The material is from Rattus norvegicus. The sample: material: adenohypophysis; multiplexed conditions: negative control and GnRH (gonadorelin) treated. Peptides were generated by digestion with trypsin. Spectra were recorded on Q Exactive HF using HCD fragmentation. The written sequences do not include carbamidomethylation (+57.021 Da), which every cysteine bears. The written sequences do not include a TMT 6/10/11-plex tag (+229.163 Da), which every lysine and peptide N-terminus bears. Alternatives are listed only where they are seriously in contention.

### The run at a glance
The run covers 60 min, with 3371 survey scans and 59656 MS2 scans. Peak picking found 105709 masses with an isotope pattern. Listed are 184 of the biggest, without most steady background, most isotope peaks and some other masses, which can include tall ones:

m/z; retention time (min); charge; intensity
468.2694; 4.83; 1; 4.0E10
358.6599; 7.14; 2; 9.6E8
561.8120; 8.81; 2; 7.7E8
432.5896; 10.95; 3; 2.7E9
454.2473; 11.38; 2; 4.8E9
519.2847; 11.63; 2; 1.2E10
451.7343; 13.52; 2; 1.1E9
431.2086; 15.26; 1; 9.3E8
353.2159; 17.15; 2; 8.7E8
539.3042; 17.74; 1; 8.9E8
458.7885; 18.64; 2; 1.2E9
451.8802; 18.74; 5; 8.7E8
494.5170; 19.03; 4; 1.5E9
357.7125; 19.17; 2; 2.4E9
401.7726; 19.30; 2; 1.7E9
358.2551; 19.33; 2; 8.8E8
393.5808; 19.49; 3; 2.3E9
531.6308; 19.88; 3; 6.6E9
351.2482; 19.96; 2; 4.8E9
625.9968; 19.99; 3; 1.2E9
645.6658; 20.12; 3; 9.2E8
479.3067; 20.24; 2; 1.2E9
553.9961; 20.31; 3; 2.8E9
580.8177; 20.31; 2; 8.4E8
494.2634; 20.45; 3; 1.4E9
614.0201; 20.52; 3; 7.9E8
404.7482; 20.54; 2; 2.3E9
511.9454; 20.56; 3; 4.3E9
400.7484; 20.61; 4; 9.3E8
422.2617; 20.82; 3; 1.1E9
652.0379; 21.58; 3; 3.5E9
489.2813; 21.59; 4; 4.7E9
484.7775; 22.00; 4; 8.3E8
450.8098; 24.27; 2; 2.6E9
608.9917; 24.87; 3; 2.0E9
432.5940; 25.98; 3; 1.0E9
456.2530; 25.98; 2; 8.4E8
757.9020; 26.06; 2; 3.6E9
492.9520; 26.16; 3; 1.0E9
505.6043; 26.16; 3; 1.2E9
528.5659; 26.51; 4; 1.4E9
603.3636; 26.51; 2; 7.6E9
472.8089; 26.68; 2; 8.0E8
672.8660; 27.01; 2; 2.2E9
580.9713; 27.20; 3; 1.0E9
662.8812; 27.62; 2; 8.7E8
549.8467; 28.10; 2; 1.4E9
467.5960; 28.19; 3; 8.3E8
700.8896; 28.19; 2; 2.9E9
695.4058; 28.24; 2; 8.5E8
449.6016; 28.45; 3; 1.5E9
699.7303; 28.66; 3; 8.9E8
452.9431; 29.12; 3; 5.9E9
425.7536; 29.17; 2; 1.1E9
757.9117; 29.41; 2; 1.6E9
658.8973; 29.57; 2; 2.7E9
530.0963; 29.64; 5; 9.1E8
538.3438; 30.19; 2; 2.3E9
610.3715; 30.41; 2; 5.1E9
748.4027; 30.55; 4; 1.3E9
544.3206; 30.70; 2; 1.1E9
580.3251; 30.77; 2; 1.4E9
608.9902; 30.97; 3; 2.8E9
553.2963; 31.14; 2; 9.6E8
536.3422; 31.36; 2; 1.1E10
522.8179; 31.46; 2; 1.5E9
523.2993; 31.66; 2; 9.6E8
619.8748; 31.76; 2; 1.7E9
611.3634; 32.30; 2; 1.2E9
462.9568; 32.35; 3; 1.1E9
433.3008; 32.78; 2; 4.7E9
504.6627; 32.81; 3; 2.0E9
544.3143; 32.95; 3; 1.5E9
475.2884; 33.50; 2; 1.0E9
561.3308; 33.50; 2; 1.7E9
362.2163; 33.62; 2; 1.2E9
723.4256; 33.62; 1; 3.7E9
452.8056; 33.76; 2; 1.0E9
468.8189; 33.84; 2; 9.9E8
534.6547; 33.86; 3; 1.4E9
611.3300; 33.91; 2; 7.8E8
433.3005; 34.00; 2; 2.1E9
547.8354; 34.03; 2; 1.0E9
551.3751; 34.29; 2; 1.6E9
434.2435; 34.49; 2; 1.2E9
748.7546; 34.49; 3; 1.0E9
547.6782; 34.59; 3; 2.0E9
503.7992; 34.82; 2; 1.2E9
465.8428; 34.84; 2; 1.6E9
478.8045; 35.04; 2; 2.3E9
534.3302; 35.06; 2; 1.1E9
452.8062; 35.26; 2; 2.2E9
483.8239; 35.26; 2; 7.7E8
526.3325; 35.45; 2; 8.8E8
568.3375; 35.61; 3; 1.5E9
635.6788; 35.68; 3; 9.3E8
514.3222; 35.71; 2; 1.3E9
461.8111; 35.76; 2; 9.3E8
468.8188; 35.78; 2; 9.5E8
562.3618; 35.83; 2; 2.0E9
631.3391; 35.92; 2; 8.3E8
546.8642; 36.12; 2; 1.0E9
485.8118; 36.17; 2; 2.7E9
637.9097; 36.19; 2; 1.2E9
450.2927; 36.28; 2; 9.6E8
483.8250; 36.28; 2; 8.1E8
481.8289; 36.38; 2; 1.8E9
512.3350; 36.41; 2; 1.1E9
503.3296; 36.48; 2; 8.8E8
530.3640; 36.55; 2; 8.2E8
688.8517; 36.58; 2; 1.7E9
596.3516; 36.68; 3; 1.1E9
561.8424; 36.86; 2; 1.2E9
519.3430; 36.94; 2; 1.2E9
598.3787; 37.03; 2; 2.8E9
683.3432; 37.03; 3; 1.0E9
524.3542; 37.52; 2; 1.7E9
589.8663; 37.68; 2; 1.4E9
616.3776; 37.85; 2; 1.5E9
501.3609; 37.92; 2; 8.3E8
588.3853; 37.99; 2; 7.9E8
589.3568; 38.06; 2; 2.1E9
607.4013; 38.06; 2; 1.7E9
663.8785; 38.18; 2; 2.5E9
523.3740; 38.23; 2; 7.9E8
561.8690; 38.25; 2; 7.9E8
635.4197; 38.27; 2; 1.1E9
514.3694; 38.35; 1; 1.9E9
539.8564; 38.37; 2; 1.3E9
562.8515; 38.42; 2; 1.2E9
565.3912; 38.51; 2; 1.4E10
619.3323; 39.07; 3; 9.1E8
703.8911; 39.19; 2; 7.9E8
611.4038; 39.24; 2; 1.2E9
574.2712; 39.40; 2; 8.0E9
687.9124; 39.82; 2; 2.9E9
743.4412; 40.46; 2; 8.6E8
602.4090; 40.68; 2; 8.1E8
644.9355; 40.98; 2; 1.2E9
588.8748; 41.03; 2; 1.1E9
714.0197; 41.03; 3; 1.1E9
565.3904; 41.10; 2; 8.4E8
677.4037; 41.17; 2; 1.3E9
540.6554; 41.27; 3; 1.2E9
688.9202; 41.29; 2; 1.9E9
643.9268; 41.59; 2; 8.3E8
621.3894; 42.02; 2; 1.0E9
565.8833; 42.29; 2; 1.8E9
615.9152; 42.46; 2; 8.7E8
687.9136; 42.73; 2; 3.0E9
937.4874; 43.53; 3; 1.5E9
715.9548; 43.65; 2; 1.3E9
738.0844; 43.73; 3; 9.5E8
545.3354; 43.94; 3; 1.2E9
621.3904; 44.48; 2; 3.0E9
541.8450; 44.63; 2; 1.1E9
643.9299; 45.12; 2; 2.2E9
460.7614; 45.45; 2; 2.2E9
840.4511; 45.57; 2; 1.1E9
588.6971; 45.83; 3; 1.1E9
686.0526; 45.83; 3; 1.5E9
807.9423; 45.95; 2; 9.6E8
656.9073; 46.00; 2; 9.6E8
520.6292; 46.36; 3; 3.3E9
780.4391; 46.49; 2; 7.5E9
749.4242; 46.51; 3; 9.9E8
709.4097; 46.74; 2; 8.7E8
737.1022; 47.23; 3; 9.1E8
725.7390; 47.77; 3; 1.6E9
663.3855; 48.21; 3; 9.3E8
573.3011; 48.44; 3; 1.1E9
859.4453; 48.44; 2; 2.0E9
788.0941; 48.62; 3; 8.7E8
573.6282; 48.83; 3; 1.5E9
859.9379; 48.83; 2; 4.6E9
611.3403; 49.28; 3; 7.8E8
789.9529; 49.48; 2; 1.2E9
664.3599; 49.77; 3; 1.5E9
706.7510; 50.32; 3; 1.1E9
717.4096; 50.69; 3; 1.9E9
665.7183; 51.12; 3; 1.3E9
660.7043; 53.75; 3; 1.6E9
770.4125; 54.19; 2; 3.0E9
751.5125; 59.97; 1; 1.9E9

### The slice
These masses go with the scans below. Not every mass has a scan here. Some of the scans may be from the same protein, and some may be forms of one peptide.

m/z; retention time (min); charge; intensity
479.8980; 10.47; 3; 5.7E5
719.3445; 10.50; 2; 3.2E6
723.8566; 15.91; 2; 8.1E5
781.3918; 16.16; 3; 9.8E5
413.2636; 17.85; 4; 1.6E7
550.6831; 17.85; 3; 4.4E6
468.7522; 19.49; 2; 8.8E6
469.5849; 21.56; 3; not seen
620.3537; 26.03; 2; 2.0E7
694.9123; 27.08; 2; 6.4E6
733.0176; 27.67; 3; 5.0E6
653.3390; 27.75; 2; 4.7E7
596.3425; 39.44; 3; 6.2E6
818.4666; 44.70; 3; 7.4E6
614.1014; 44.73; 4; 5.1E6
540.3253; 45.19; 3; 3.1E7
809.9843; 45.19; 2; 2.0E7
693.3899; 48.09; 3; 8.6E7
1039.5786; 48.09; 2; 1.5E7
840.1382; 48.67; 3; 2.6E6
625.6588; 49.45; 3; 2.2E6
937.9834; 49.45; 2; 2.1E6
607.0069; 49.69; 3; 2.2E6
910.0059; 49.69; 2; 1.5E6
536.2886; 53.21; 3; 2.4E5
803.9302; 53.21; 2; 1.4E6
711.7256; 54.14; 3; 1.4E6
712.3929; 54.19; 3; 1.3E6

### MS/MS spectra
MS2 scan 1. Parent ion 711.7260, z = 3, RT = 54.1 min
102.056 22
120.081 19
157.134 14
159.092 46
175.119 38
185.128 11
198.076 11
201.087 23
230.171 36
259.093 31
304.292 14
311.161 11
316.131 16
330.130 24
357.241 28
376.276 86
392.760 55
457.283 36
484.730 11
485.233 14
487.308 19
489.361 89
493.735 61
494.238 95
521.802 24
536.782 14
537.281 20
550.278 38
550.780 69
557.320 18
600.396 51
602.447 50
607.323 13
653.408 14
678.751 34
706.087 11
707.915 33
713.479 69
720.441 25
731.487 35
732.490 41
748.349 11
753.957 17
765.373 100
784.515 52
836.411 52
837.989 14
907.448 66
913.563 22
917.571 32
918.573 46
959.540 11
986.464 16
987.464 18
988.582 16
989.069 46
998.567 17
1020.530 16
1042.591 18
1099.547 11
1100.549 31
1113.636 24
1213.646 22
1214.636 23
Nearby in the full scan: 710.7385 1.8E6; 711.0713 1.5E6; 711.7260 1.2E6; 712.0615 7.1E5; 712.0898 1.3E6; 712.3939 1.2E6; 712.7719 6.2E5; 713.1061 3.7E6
Best hit: SAVLLAEEAIAAPMFTNR
Match probability: 99%
Source protein: A-kinase anchor protein 13 (Akap13, F1M3G7)
Peak annotations:
102.056	imm. E
120.081	imm. F
175.119	y_1
230.171	tag ion
330.130	int(AEE)
487.308	b_3
537.281	y_4
600.396	b_4
713.479	b_5
748.349	y_6-NH3
765.373	y_6
784.515	b_6
836.411	y_7
907.448	y_8
913.563	b_7
1020.530	y_9
1042.591	b_8
1113.636	b_9

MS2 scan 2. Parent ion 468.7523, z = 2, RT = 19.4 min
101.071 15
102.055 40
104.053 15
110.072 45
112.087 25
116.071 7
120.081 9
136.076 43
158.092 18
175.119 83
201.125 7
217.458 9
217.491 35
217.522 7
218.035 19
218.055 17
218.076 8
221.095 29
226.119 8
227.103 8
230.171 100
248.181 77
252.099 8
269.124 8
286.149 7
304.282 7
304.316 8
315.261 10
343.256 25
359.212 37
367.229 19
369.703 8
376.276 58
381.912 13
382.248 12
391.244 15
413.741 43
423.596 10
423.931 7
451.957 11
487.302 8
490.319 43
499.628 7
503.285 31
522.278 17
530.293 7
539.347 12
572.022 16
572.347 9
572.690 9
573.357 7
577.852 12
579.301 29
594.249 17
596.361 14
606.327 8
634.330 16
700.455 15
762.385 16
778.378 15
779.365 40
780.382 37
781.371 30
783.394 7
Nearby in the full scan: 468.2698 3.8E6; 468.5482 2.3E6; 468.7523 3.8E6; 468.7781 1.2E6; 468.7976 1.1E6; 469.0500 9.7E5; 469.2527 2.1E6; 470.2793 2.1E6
Best hit: not identified

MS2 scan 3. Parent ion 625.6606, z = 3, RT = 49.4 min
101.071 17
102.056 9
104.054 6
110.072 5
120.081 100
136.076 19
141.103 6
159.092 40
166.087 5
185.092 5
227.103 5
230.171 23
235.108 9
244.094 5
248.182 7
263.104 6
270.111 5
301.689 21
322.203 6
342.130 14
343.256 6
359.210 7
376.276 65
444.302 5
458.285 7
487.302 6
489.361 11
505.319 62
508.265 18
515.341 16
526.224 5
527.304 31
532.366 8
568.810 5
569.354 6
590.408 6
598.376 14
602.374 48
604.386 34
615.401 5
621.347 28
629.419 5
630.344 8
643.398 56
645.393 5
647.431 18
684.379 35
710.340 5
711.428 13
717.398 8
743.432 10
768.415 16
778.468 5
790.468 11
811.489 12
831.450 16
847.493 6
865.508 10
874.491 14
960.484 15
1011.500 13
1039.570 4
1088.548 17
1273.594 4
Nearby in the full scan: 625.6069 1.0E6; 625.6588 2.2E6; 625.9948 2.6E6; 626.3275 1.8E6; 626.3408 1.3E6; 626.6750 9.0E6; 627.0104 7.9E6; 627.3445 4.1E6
Best hit: YDIFQDFDPEK
Match probability: 99%
Source protein: Cytoplasmic dynein 2 light intermediate chain 1 (Dync2li1, Q6AY43)
Peak annotations:
101.071	imm. Q
102.056	imm. E
120.081	imm. F
136.076	imm. Y
227.103	int(PE)
230.171	tag ion
235.108	int(DF-CO)
244.094	int(QD)
263.104	int(DF)
301.689	y_3++
342.130	int(DPE)
376.276	y_1
505.319	y_2
508.265	b_2
602.374	y_3
621.347	b_3
717.398	y_4
768.415	b_4
1011.500	b_6
1273.594	b_8
Probably co-isolated: LTAQPAPSPEDLALSMGTIK, 4+, precursor 625.36. Ions: b_2 444.302, y_2 489.361, b_3 515.341, y_3 590.408, b_4 643.398, y_4 647.431, y_5 778.468, b_6 811.489, y_6 865.508

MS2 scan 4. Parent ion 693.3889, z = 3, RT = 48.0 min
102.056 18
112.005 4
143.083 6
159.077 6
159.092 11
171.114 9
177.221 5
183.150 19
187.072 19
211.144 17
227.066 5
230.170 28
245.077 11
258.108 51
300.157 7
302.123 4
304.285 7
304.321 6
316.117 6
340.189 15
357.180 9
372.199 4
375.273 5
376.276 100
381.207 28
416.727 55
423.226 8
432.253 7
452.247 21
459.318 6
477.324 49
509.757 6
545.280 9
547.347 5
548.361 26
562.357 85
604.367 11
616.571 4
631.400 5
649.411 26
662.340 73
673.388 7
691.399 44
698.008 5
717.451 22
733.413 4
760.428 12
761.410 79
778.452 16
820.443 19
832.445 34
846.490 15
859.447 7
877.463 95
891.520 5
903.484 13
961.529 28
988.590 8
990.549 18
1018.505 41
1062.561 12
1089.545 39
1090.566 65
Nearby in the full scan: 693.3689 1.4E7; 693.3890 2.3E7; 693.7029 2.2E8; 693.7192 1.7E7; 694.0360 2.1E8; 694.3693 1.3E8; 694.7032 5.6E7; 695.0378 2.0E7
Best hit: LGFGLEDEPLETATK
Match probability: 99%
Source protein: Erlin-2 (Erlin2, B5DEH2)
Peak annotations:
102.056	imm. E
230.170	tag ion
300.157	int(GLE)
340.189	int(EPL)
376.276	y_1
459.318	y_2-H2O
477.324	y_2
547.347	b_3
548.361	y_3
604.367	b_4
631.400	y_4-H2O
649.411	y_4
717.451	b_5
778.452	y_5
846.490	b_6
859.447	y_14-H2O++
961.529	b_7
988.590	y_7
1090.566	b_8

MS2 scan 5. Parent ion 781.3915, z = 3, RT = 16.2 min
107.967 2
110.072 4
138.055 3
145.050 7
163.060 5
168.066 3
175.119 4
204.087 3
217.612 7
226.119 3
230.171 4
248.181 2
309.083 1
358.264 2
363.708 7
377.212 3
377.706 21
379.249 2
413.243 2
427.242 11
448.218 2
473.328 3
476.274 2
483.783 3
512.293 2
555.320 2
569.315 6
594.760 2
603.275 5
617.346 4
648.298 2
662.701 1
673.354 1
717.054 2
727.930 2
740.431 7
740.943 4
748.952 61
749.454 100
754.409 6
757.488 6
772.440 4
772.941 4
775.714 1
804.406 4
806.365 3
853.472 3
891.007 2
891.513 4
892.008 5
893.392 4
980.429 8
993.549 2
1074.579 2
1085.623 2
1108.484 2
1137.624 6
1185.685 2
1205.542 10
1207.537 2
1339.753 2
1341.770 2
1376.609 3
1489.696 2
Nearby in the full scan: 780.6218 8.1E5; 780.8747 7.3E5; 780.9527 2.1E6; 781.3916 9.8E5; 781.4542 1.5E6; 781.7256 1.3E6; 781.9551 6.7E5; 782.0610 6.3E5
Best hit: TQTGHVLGNPQSSGTAEASDR
Match probability: 99%
Source protein: Ring finger protein 213 (Rnf213, A0A8I6AKP6)
Peak annotations:
110.072	imm. H
175.119	y_1
230.171	tag ion
377.706	b_5++
427.242	b_6++
448.218	y_4
483.783	b_7++
512.293	b_8++
569.315	b_9++
594.760	y_12-NH3++
603.275	y_12++
617.346	b_4
648.298	y_6
673.354	b_11-NH3++
754.409	b_5
775.714	precursor-NH3+++
806.365	y_8
853.472	b_6
893.392	y_9
980.429	y_10
1108.484	y_11
1137.624	b_9
1205.542	y_12
1376.609	y_14
1489.696	y_15

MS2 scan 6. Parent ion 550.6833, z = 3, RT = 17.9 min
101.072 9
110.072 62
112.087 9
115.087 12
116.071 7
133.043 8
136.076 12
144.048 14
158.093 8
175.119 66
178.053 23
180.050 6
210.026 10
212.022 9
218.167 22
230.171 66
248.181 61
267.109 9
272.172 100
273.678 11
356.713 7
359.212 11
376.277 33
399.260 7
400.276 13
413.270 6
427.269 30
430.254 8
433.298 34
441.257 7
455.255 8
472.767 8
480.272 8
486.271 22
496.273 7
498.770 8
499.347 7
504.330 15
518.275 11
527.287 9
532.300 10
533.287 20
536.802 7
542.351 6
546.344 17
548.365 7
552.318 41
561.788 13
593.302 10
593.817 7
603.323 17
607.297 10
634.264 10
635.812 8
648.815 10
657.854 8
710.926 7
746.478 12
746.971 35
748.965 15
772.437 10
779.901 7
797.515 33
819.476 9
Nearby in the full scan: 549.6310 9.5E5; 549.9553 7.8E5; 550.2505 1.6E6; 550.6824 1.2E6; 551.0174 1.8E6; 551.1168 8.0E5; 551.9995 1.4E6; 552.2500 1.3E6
Best hit: EHKPGPIGK
Match probability: 99%
Source protein: Proline-rich coiled-coil 2C (Prrc2c, A0ABK0LXS5)
Peak annotations:
110.072	imm. H
230.171	tag ion
359.212	b_1
376.277	y_1
399.260	y_6++
427.269	b_3++
433.298	y_2
496.273	b_2
797.515	y_6

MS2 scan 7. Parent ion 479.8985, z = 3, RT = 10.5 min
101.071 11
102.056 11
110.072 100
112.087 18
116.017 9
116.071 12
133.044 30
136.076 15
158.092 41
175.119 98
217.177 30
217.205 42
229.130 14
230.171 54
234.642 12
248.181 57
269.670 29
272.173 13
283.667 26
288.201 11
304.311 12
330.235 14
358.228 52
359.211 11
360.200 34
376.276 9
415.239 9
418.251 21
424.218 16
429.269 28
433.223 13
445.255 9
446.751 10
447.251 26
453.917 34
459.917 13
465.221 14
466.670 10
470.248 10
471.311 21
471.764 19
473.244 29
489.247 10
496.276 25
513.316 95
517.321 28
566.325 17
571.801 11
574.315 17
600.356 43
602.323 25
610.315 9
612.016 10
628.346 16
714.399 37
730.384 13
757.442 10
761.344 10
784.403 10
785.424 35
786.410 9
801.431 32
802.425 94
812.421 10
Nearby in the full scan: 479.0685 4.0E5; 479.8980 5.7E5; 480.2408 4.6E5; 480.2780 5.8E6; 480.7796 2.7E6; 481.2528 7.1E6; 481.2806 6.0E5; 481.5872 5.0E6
Best hit: STVCCQGSPGR
Match probability: 90%
Source protein: A-kinase anchor protein 13 (Akap13, F1M3G7)
Peak annotations:
101.071	imm. Q
112.087	imm. R-NH3
133.044	imm. C(cam)
158.092	y_1-NH3
175.119	y_1
230.171	tag ion
418.251	b_2
473.244	y_5
517.321	b_3
761.344	y_7

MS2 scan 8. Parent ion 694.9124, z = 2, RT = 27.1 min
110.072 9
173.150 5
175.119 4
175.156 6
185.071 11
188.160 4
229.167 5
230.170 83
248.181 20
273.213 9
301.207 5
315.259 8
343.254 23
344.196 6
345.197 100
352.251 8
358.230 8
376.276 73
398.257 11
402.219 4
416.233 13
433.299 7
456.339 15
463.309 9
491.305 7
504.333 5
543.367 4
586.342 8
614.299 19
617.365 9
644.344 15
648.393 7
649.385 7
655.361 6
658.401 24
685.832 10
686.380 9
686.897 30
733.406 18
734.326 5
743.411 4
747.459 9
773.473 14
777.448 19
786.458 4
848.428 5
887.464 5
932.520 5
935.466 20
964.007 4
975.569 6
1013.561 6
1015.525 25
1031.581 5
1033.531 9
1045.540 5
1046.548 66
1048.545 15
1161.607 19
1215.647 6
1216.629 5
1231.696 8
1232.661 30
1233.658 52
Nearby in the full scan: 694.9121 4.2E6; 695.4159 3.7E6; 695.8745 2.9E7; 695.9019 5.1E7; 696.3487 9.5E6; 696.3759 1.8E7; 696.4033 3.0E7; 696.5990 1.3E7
Best hit: QVENVVDK
Match probability: 90%
Source protein: Large subunit GTPase 1 homolog (Lsg1, Q5BJT6)
Peak annotations:
230.170	tag ion
358.230	b_1
376.276	y_1
491.305	y_2
586.342	b_3
786.458	y_5-NH3
932.520	y_6
1013.561	b_7
1031.581	y_7

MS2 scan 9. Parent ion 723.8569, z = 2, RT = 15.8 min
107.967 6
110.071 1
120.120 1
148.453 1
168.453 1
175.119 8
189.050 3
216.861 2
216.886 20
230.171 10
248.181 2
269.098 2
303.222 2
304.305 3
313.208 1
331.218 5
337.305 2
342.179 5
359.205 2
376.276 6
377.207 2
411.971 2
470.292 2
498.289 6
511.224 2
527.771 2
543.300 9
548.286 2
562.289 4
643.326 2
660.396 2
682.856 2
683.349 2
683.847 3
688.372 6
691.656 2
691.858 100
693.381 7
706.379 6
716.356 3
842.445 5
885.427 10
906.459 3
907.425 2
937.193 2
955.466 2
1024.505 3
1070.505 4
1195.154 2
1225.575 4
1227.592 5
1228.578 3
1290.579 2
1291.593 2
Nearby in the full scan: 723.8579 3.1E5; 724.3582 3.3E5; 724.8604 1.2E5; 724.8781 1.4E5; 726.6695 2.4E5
Best hit: M(+15.99)GQPGPGSMPSR
Match probability: 90%
Source protein: Ataxin 2 (Atxn2, A0A8I5ZRB2)
Peak annotations:
175.119	y_1
230.171	tag ion
342.179	y_3-NH3
359.205	y_3
377.207	b_1
498.289	b_3-CH4SO
562.289	b_3
691.858	precursor-CH4SO++
716.356	b_5
885.427	y_9
1024.505	b_9-CH4SO
1070.505	y_11

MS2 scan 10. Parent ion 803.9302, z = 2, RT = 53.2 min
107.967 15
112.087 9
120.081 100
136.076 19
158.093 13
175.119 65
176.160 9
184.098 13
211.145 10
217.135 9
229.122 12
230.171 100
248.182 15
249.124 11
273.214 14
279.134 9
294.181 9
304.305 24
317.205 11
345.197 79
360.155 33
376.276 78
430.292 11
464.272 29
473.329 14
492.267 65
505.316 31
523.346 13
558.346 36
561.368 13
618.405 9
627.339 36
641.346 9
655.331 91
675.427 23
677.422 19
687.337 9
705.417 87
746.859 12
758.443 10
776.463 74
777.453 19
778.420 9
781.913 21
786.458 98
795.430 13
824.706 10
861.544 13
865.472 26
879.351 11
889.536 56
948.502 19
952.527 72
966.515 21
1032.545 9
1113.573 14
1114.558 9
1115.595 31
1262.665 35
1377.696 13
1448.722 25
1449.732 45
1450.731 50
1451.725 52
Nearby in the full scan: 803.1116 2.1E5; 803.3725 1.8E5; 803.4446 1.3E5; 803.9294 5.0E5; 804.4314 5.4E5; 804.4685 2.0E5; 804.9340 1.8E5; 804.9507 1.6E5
Best hit: DFYPLTFFTAR
Match probability: 99%
Source protein: Probable helicase with zinc finger domain (Helz_predicted, A6HK83)
Peak annotations:
112.087	imm. R-NH3
120.081	imm. F
136.076	imm. Y
158.093	y_1-NH3
175.119	y_1
230.171	tag ion
317.205	a_1
345.197	b_1
464.272	a_2
492.267	b_2
627.339	a_3
641.346	y_5
655.331	b_3
865.472	b_5
948.502	b_6-H2O
952.527	y_8
966.515	b_6
1113.573	b_7
1115.595	y_9
1262.665	y_10

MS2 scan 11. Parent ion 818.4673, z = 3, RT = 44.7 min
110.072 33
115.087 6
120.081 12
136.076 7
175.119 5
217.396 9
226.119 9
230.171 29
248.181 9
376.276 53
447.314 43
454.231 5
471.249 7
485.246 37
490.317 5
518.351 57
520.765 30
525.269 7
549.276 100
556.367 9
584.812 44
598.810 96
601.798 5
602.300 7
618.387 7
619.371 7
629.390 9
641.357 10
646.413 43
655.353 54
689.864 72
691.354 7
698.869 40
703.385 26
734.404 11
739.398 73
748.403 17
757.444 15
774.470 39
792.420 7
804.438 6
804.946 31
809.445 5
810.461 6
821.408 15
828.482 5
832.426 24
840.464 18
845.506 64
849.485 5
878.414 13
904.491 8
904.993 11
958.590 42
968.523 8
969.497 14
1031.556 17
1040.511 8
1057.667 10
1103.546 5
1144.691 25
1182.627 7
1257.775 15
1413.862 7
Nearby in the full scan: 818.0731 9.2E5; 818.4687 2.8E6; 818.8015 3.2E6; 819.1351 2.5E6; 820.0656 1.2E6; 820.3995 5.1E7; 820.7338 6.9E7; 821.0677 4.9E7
Best hit: GTLSDEHAGVISVLAQQAAK
Match probability: 99%
Source protein: Ragulator complex protein LAMTOR5 (Lamtor5, D3ZF11)
Peak annotations:
110.072	imm. H
230.171	tag ion
376.276	y_1
447.314	y_2
485.246	b_7++
518.351	y_3
520.765	b_8++
549.276	b_9++
598.810	b_10++
629.390	y_10++
646.413	y_4
655.353	b_11++
689.864	b_12-H2O++
698.869	b_12++
703.385	b_5
739.398	b_13-H2O++
748.403	b_13++
757.444	y_5-NH3
774.470	y_5
804.946	b_14++
828.482	y_6-NH3
832.426	b_6
840.464	b_15++
845.506	y_6
904.491	b_16++
904.993	b_16++ 13C
958.590	y_7
968.523	b_17++
1057.667	y_8
1144.691	y_9
1257.775	y_10
1413.862	y_12

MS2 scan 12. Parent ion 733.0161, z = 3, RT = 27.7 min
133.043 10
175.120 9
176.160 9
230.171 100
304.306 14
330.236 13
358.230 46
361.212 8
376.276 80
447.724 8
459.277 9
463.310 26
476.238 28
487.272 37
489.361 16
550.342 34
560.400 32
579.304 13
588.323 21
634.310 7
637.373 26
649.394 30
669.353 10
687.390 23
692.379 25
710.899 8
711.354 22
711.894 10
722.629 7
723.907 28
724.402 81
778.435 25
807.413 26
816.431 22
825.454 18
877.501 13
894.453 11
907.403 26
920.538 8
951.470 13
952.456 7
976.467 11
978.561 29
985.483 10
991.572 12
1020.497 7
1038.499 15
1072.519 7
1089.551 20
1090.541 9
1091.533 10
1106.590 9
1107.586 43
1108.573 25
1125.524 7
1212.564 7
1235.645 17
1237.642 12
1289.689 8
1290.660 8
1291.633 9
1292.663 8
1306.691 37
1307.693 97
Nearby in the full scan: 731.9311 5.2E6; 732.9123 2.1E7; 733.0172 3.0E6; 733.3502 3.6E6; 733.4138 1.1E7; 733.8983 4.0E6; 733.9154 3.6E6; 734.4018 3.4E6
Best hit: DSFIDSGSSSCTSSSSK
Match probability: 99%
Source protein: Ataxin 2 (Atxn2, A0A8I5ZRB2)
Peak annotations:
133.043	imm. C(cam)
230.171	tag ion
376.276	y_1
463.310	y_2
550.342	y_3
579.304	b_3
637.373	y_4
692.379	b_4
724.402	y_5
807.413	b_5
825.454	y_6
894.453	b_6
951.470	b_7
985.483	y_7
1020.497	b_8-H2O
1038.499	b_8
1072.519	y_8
1125.524	b_9
1212.564	b_10
Probably co-isolated: MDASTGDAIK, 2+, precursor 733.90. Ions: b_2 476.238, y_2 489.361, y_3 560.400, b_4 634.310, b_7 907.403, y_8 991.572, b_9 1091.533, y_9 1106.590

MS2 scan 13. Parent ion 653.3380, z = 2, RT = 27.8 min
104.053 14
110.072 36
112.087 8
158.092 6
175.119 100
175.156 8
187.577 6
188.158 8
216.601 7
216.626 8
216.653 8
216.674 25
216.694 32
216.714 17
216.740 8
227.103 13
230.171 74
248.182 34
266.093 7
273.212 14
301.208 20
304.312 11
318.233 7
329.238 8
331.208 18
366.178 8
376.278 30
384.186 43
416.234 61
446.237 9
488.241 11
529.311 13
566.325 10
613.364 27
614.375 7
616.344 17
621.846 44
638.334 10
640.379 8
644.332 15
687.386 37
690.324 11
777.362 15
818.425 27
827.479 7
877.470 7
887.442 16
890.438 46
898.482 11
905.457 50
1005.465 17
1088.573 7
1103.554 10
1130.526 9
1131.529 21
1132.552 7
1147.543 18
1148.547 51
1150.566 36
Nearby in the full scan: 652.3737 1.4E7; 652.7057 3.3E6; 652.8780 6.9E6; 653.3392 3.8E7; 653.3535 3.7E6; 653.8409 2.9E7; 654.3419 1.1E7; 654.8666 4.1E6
Best hit: ADLSAMSPER
Match probability: 99%
Source protein: Serpin family B member 9 (Serpinb9, A0A8I6A0T8)
Peak annotations:
104.053	imm. M
112.087	imm. R-NH3
158.092	y_1-NH3
175.119	y_1
227.103	int(PE)
230.171	tag ion
273.212	a_1
301.208	b_1
384.186	y_3-NH3
416.234	b_2
488.241	y_4
529.311	b_3
616.344	b_4
644.332	precursor-H2O++
687.386	b_5
690.324	y_6
777.362	y_7
818.425	b_6
877.470	a_7
887.442	b_7-H2O
890.438	y_8
905.457	b_7
1005.465	y_9

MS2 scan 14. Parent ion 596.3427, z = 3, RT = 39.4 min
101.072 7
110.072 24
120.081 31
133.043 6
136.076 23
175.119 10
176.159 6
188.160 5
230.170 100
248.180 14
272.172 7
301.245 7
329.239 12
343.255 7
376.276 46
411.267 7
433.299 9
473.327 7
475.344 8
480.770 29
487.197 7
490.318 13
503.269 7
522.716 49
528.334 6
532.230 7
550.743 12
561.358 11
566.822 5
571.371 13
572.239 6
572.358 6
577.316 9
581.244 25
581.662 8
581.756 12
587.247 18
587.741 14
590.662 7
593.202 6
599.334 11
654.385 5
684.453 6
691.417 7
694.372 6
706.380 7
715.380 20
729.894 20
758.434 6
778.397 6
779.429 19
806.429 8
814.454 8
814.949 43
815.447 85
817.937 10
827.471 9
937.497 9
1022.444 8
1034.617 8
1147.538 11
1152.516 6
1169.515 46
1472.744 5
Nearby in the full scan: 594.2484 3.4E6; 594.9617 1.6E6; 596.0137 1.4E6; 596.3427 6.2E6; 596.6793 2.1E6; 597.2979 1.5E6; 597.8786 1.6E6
Best hit: no reliable match

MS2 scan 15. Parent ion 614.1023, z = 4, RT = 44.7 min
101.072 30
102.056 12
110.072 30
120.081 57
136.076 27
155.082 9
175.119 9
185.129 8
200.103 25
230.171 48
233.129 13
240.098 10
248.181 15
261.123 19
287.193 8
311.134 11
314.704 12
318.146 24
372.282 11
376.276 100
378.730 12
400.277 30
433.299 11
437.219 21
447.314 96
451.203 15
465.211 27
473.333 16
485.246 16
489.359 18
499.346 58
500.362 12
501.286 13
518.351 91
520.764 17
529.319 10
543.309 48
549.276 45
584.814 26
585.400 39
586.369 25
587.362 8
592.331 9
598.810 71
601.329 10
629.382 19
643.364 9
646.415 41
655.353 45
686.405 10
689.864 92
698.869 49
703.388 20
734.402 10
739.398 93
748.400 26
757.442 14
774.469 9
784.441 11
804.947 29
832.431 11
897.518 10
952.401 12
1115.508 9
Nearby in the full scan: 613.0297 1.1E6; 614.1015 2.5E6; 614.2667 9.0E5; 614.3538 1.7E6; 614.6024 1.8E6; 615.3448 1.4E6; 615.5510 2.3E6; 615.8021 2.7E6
The same neutral mass as scan 11, in a different charge state and at about the same time. Shared peaks include scan 11's b_12++, b_13++, b_14++, y_1, y_2, y_3, y_4 and y_5.
Best hit: GTLSDEHAGVISVLAQQAAK
Match probability: 98%
Source protein: Ragulator complex protein LAMTOR5 (Lamtor5, D3ZF11)
Peak annotations:
101.072	imm. Q
102.056	imm. E
110.072	imm. H
185.129	int(LA)
200.103	int(AQ)
230.171	tag ion
287.193	b_1
376.276	y_1
447.314	y_2
473.333	a_3
485.246	b_7++
518.351	y_3
520.764	b_8++
549.276	b_9++
598.810	b_10++
646.415	y_4
655.353	b_11++
689.864	b_12-H2O++
698.869	b_12++
703.388	b_5
739.398	b_13-H2O++
748.400	b_13++
757.442	y_5-NH3
774.469	y_5
804.947	b_14++
832.431	b_6

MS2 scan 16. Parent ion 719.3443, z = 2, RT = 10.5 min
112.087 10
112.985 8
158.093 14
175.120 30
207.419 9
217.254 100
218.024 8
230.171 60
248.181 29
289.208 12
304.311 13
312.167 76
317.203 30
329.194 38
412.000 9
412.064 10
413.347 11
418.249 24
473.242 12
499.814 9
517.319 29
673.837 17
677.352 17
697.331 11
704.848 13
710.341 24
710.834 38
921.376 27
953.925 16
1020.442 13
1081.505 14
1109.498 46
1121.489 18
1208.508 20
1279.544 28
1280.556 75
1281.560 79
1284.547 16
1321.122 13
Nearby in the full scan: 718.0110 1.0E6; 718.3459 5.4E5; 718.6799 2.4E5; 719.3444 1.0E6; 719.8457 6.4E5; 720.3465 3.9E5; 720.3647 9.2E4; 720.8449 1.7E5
The same neutral mass as scan 7, in a different charge state and at about the same time. Shared peaks include scan 7's b_2, b_3, y_1 and y_5.
Best hit: STVCCQGSPGR
Match probability: 99%
Source protein: A-kinase anchor protein 13 (Akap13, F1M3G7)
Peak annotations:
112.087	imm. R-NH3
158.093	y_1-NH3
175.120	y_1
230.171	tag ion
289.208	a_1
312.167	y_3-NH3
317.203	b_1
329.194	y_3
418.249	b_2
473.242	y_5
517.319	b_3
677.352	b_4
710.341	precursor-H2O++
710.834	precursor-NH3++
921.376	y_8
1020.442	y_9
1081.505	a_8
1109.498	b_8
1121.489	y_10

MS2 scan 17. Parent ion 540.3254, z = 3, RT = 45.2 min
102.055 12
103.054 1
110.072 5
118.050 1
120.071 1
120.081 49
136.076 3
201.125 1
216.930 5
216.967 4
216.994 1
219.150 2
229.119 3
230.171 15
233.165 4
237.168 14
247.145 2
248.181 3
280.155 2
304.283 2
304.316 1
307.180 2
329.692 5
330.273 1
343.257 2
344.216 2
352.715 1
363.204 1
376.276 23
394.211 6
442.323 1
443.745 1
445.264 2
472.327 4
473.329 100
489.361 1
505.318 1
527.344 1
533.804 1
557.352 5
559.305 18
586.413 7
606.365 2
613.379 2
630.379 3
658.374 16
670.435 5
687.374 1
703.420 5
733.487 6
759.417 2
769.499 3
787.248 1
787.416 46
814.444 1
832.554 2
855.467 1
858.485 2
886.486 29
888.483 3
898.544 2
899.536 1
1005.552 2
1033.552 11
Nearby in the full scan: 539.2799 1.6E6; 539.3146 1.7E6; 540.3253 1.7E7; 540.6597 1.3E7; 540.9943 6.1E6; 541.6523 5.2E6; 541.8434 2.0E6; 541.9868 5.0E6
Best hit: NTNVEVFLPK
Match probability: 99%
Source protein: Serpin family B member 9 (Serpinb9, A0A8I6A0T8)
Peak annotations:
102.055	imm. E
120.081	imm. F
201.125	int(VE-CO)
219.150	int(VF-CO)
229.119	int(VE)
230.171	tag ion
237.168	y_2++
247.145	int(VF)
344.216	b_1
376.276	y_1
445.264	b_2
473.329	y_2
559.305	b_3
586.413	y_3
630.379	a_4
658.374	b_4
733.487	y_4
759.417	a_5
787.416	b_5
832.554	y_5
858.485	a_6
886.486	b_6
1005.552	a_7
1033.552	b_7

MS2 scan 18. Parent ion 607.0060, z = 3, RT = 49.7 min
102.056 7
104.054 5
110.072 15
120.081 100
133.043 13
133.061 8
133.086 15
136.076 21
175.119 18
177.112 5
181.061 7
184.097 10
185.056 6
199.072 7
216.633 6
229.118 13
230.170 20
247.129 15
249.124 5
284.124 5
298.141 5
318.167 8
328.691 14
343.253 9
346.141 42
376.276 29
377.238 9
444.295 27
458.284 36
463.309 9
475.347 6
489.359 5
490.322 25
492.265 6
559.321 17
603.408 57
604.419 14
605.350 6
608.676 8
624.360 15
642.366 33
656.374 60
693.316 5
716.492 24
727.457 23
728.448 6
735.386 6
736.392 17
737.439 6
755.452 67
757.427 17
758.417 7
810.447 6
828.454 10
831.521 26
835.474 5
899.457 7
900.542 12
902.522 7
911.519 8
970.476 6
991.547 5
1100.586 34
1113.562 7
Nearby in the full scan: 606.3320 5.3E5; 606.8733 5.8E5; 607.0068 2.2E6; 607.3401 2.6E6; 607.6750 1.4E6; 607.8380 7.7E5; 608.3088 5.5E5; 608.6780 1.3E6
Best hit: FILLDCATPDAVVR
Match probability: 99%
Source protein: Ring finger protein 213 (Rnf213, A0A8I6AKP6)
Peak annotations:
120.081	imm. F
133.043	imm. C(cam)
175.119	y_1
230.170	tag ion
284.124	int(PDA)
328.691	y_6++
377.238	b_1
444.295	y_4
490.322	b_2
559.321	y_5
603.408	b_3
656.374	y_6
716.492	b_4
757.427	y_7
810.447	y_8-H2O
828.454	y_8
831.521	b_5
970.476	y_9-H2O
991.547	b_6

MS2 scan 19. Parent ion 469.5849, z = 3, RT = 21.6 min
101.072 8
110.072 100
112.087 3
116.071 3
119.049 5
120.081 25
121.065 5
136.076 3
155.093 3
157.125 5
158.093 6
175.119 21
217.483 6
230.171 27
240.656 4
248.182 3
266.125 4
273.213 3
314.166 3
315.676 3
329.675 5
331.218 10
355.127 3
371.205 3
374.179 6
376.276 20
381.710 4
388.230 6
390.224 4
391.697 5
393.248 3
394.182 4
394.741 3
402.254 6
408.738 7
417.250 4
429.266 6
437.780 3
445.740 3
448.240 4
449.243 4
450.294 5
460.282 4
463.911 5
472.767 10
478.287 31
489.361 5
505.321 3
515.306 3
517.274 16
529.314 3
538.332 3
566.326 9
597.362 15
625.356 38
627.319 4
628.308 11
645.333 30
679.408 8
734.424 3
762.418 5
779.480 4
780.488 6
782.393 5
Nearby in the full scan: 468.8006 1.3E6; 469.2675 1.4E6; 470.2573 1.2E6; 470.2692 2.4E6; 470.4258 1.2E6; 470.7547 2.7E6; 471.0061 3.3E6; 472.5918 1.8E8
Best hit: TFFHQENVR
Match probability: 99%
Source protein: Large subunit GTPase 1 homolog (Lsg1, Q5BJT6)
Peak annotations:
101.072	imm. Q
110.072	imm. H
112.087	imm. R-NH3
120.081	imm. F
158.093	y_1-NH3
175.119	y_1
230.171	tag ion
266.125	int(HQ)
314.166	y_5-H2O++
331.218	b_1
371.205	y_3-NH3
381.710	b_4++
388.230	y_3
391.697	y_6++
445.740	b_5++
450.294	a_2
463.911	precursor-NH3+++
478.287	b_2
517.274	y_4
597.362	a_3
625.356	b_3
627.319	y_5-H2O
628.308	y_5-NH3
645.333	y_5
734.424	a_4
762.418	b_4
782.393	y_6

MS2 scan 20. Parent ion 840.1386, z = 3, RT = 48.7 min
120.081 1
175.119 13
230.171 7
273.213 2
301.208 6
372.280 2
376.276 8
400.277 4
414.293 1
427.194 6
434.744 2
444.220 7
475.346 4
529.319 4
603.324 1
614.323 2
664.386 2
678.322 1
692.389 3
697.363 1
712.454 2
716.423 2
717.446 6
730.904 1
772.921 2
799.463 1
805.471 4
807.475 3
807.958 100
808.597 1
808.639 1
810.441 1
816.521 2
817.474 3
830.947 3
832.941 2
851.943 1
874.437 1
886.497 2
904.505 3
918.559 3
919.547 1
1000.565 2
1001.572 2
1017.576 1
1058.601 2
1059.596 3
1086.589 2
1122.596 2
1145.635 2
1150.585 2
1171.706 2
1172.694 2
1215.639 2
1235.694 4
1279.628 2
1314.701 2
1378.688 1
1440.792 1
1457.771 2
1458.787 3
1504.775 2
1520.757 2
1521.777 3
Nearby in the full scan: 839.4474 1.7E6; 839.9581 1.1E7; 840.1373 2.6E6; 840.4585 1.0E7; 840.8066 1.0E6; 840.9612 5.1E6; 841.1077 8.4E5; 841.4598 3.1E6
Best hit: ELMLTSLQSNLNEVNQVK
Match probability: 99%
Source protein: Restin (Reed-Steinberg cell-expressed intermediate filament-associated protein), isoform CRA_b (Rsn, A6J139)
Peak annotations:
230.171	tag ion
376.276	y_1
475.346	y_2
716.423	b_4
717.446	y_4
799.463	b_5-H2O
807.958	y_12++
816.521	y_5
817.474	b_5
886.497	b_6-H2O
904.505	b_6
1017.576	b_7
1059.596	y_7
1145.635	b_8
1172.694	y_8
1215.639	b_9-NH3

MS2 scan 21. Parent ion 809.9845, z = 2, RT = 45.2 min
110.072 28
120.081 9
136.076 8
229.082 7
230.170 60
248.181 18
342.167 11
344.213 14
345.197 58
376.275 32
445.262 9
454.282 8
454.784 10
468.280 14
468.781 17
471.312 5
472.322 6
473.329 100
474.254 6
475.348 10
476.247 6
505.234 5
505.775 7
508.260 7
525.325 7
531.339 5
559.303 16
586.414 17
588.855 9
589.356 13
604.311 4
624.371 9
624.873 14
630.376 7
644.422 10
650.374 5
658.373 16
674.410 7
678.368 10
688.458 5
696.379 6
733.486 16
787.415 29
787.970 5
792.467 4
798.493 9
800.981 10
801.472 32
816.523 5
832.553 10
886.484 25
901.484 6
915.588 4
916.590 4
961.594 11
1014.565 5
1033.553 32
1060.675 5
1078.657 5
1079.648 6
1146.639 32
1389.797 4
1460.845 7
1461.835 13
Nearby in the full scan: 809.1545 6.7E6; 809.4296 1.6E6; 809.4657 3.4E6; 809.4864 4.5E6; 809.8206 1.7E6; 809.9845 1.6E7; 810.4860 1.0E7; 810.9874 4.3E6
Same neutral mass as scan 17, in a different charge state and at about the same time. Recurring here: that scan's b_5, b_6, b_7, y_1, y_2, y_3, y_4 and y_5.
Best hit: NTNVEVFLPK
Match probability: 99%
Source protein: Serpin family B member 9 (Serpinb9, A0A8I6A0T8)
Peak annotations:
120.081	imm. F
230.170	tag ion
344.213	b_1
376.275	y_1
445.262	b_2
473.329	y_2
559.303	b_3
586.414	y_3
630.376	a_4
658.373	b_4
733.486	y_4
787.415	b_5
800.981	precursor-H2O++
801.472	precursor-NH3++
832.553	y_5
886.484	b_6
961.594	y_6
1033.553	b_7
1146.639	b_8

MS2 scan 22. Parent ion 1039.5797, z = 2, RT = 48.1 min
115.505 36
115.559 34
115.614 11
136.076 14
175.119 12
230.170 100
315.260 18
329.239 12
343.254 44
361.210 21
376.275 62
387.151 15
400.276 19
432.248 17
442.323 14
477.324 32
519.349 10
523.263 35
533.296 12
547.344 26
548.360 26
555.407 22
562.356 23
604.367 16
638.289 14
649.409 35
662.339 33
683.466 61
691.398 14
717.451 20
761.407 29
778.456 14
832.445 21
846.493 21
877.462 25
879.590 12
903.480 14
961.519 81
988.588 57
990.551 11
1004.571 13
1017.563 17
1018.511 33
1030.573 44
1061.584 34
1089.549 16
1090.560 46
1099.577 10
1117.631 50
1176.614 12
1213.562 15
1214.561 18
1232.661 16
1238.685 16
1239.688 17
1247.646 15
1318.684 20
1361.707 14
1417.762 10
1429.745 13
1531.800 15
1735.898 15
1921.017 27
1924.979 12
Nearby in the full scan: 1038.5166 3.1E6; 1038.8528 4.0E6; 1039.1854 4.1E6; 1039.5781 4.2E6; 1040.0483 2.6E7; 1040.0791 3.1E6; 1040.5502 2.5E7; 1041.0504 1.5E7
The same neutral mass as scan 4, in a different charge state and at about the same time. Recurring here: scan 4's b_7, b_8, y_1, y_2, y_3, y_4, y_5 and y_7.
Best hit: LGFGLEDEPLETATK
Match probability: 99%
Source protein: Erlin-2 (Erlin2, B5DEH2)
Peak annotations:
230.170	tag ion
315.260	a_1
343.254	b_1
376.275	y_1
400.276	b_2
477.324	y_2
519.349	a_3
547.344	b_3
548.360	y_3
604.367	b_4
649.409	y_4
717.451	b_5
778.456	y_5
846.493	b_6
961.519	b_7
988.588	y_7
1030.573	precursor-H2O++
1090.560	b_8
1117.631	y_8
1232.661	y_9
1361.707	y_10
1429.745	b_11
1531.800	y_12
1735.898	y_14

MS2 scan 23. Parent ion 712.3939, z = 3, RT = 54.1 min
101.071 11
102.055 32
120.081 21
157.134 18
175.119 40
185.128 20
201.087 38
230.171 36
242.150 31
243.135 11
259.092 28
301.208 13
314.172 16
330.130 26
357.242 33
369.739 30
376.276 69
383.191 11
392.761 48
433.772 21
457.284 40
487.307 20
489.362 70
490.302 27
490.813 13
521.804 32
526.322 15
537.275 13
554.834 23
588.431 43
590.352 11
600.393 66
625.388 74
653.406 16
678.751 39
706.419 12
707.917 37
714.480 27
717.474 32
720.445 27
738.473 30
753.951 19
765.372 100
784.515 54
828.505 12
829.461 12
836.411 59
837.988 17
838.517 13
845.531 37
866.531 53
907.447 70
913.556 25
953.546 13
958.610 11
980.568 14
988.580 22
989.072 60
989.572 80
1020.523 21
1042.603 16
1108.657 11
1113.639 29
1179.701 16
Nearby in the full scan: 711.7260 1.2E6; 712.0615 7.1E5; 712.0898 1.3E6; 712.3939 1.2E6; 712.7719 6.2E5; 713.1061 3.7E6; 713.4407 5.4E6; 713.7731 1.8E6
Best hit: SAVLLAEEAIAAPMFTNR selected as M+2
Match probability: 99%
Source protein: A-kinase anchor protein 13 (Akap13, F1M3G7)
Peak annotations:
102.055	imm. E
120.081	imm. F
175.119	y_1
230.171	tag ion
314.172	int(LAE)
330.130	int(AEE)
383.191	y_6++
487.307	b_3
537.275	y_4
600.393	b_4
765.372	y_6
784.515	b_6
836.411	y_7
907.447	y_8
913.556	b_7
1020.523	y_9
1042.603	b_8
1113.639	b_9

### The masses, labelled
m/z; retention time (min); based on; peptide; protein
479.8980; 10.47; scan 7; STVCCQGSPGR; Akap13
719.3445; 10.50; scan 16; STVCCQGSPGR; Akap13
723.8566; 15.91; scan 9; M(+15.99)GQPGPGSMPSR; Atxn2
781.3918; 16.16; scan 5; TQTGHVLGNPQSSGTAEASDR; Rnf213
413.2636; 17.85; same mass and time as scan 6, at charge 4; EHKPGPIGK; Prrc2c
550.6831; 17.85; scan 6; EHKPGPIGK; Prrc2c
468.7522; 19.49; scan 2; unknown; -
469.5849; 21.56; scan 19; TFFHQENVR; Lsg1
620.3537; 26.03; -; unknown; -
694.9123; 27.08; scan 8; QVENVVDK; Lsg1
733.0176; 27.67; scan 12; DSFIDSGSSSCTSSSSK; Atxn2
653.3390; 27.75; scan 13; ADLSAMSPER; Serpinb9
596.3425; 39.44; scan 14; unknown; -
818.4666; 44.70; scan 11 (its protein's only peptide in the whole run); GTLSDEHAGVISVLAQQAAK; Lamtor5 (rests on one peptide)
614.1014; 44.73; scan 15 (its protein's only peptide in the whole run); GTLSDEHAGVISVLAQQAAK; Lamtor5 (rests on one peptide)
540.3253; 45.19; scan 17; NTNVEVFLPK; Serpinb9
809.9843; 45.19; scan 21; NTNVEVFLPK; Serpinb9
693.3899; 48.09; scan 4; LGFGLEDEPLETATK; Erlin2
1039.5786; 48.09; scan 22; LGFGLEDEPLETATK; Erlin2
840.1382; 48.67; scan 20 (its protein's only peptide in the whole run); ELMLTSLQSNLNEVNQVK; Rsn (rests on one peptide)
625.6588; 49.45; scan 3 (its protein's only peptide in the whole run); YDIFQDFDPEK; Dync2li1 (rests on one peptide)
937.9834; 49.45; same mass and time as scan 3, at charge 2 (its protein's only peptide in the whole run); YDIFQDFDPEK; Dync2li1 (rests on one peptide)
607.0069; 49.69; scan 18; FILLDCATPDAVVR; Rnf213
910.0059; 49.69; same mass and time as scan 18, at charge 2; FILLDCATPDAVVR; Rnf213
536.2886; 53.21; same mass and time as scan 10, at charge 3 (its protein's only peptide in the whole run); DFYPLTFFTAR; Probable helicase with zinc finger domain (A6HK83) (rests on one peptide)
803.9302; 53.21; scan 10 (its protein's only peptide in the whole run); DFYPLTFFTAR; Probable helicase with zinc finger domain (A6HK83) (rests on one peptide)
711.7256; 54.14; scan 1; SAVLLAEEAIAAPMFTNR; Akap13
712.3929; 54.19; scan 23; SAVLLAEEAIAAPMFTNR selected as M+2; Akap13

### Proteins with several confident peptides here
- Scans 1, 7, 16 and 23: 2 peptides of A-kinase anchor protein 13 (Akap13, F1M3G7). These scans cover residues 327-337 and 1838-1855 of its 2760 residues.
- Scans 5 and 18: 2 peptides of Ring finger protein 213 (Rnf213, A0A8I6AKP6). These scans cover residues 3225-3238 and 4509-4529 of its 5158 residues.
- Scans 8 and 19: 2 peptides of Large subunit GTPase 1 homolog (Lsg1, Q5BJT6). These scans cover residues 584-600 of its 655 residues.
- Scans 9 and 12: 2 peptides of Ataxin 2 (Atxn2, A0A8I5ZRB2). These scans cover residues 617-628 and 943-959 of its 1417 residues.
- Scans 13, 17 and 21: 2 peptides of Serpin family B member 9 (Serpinb9, A0A8I6A0T8). These scans cover residues 284-293 and 320-329 of its 396 residues.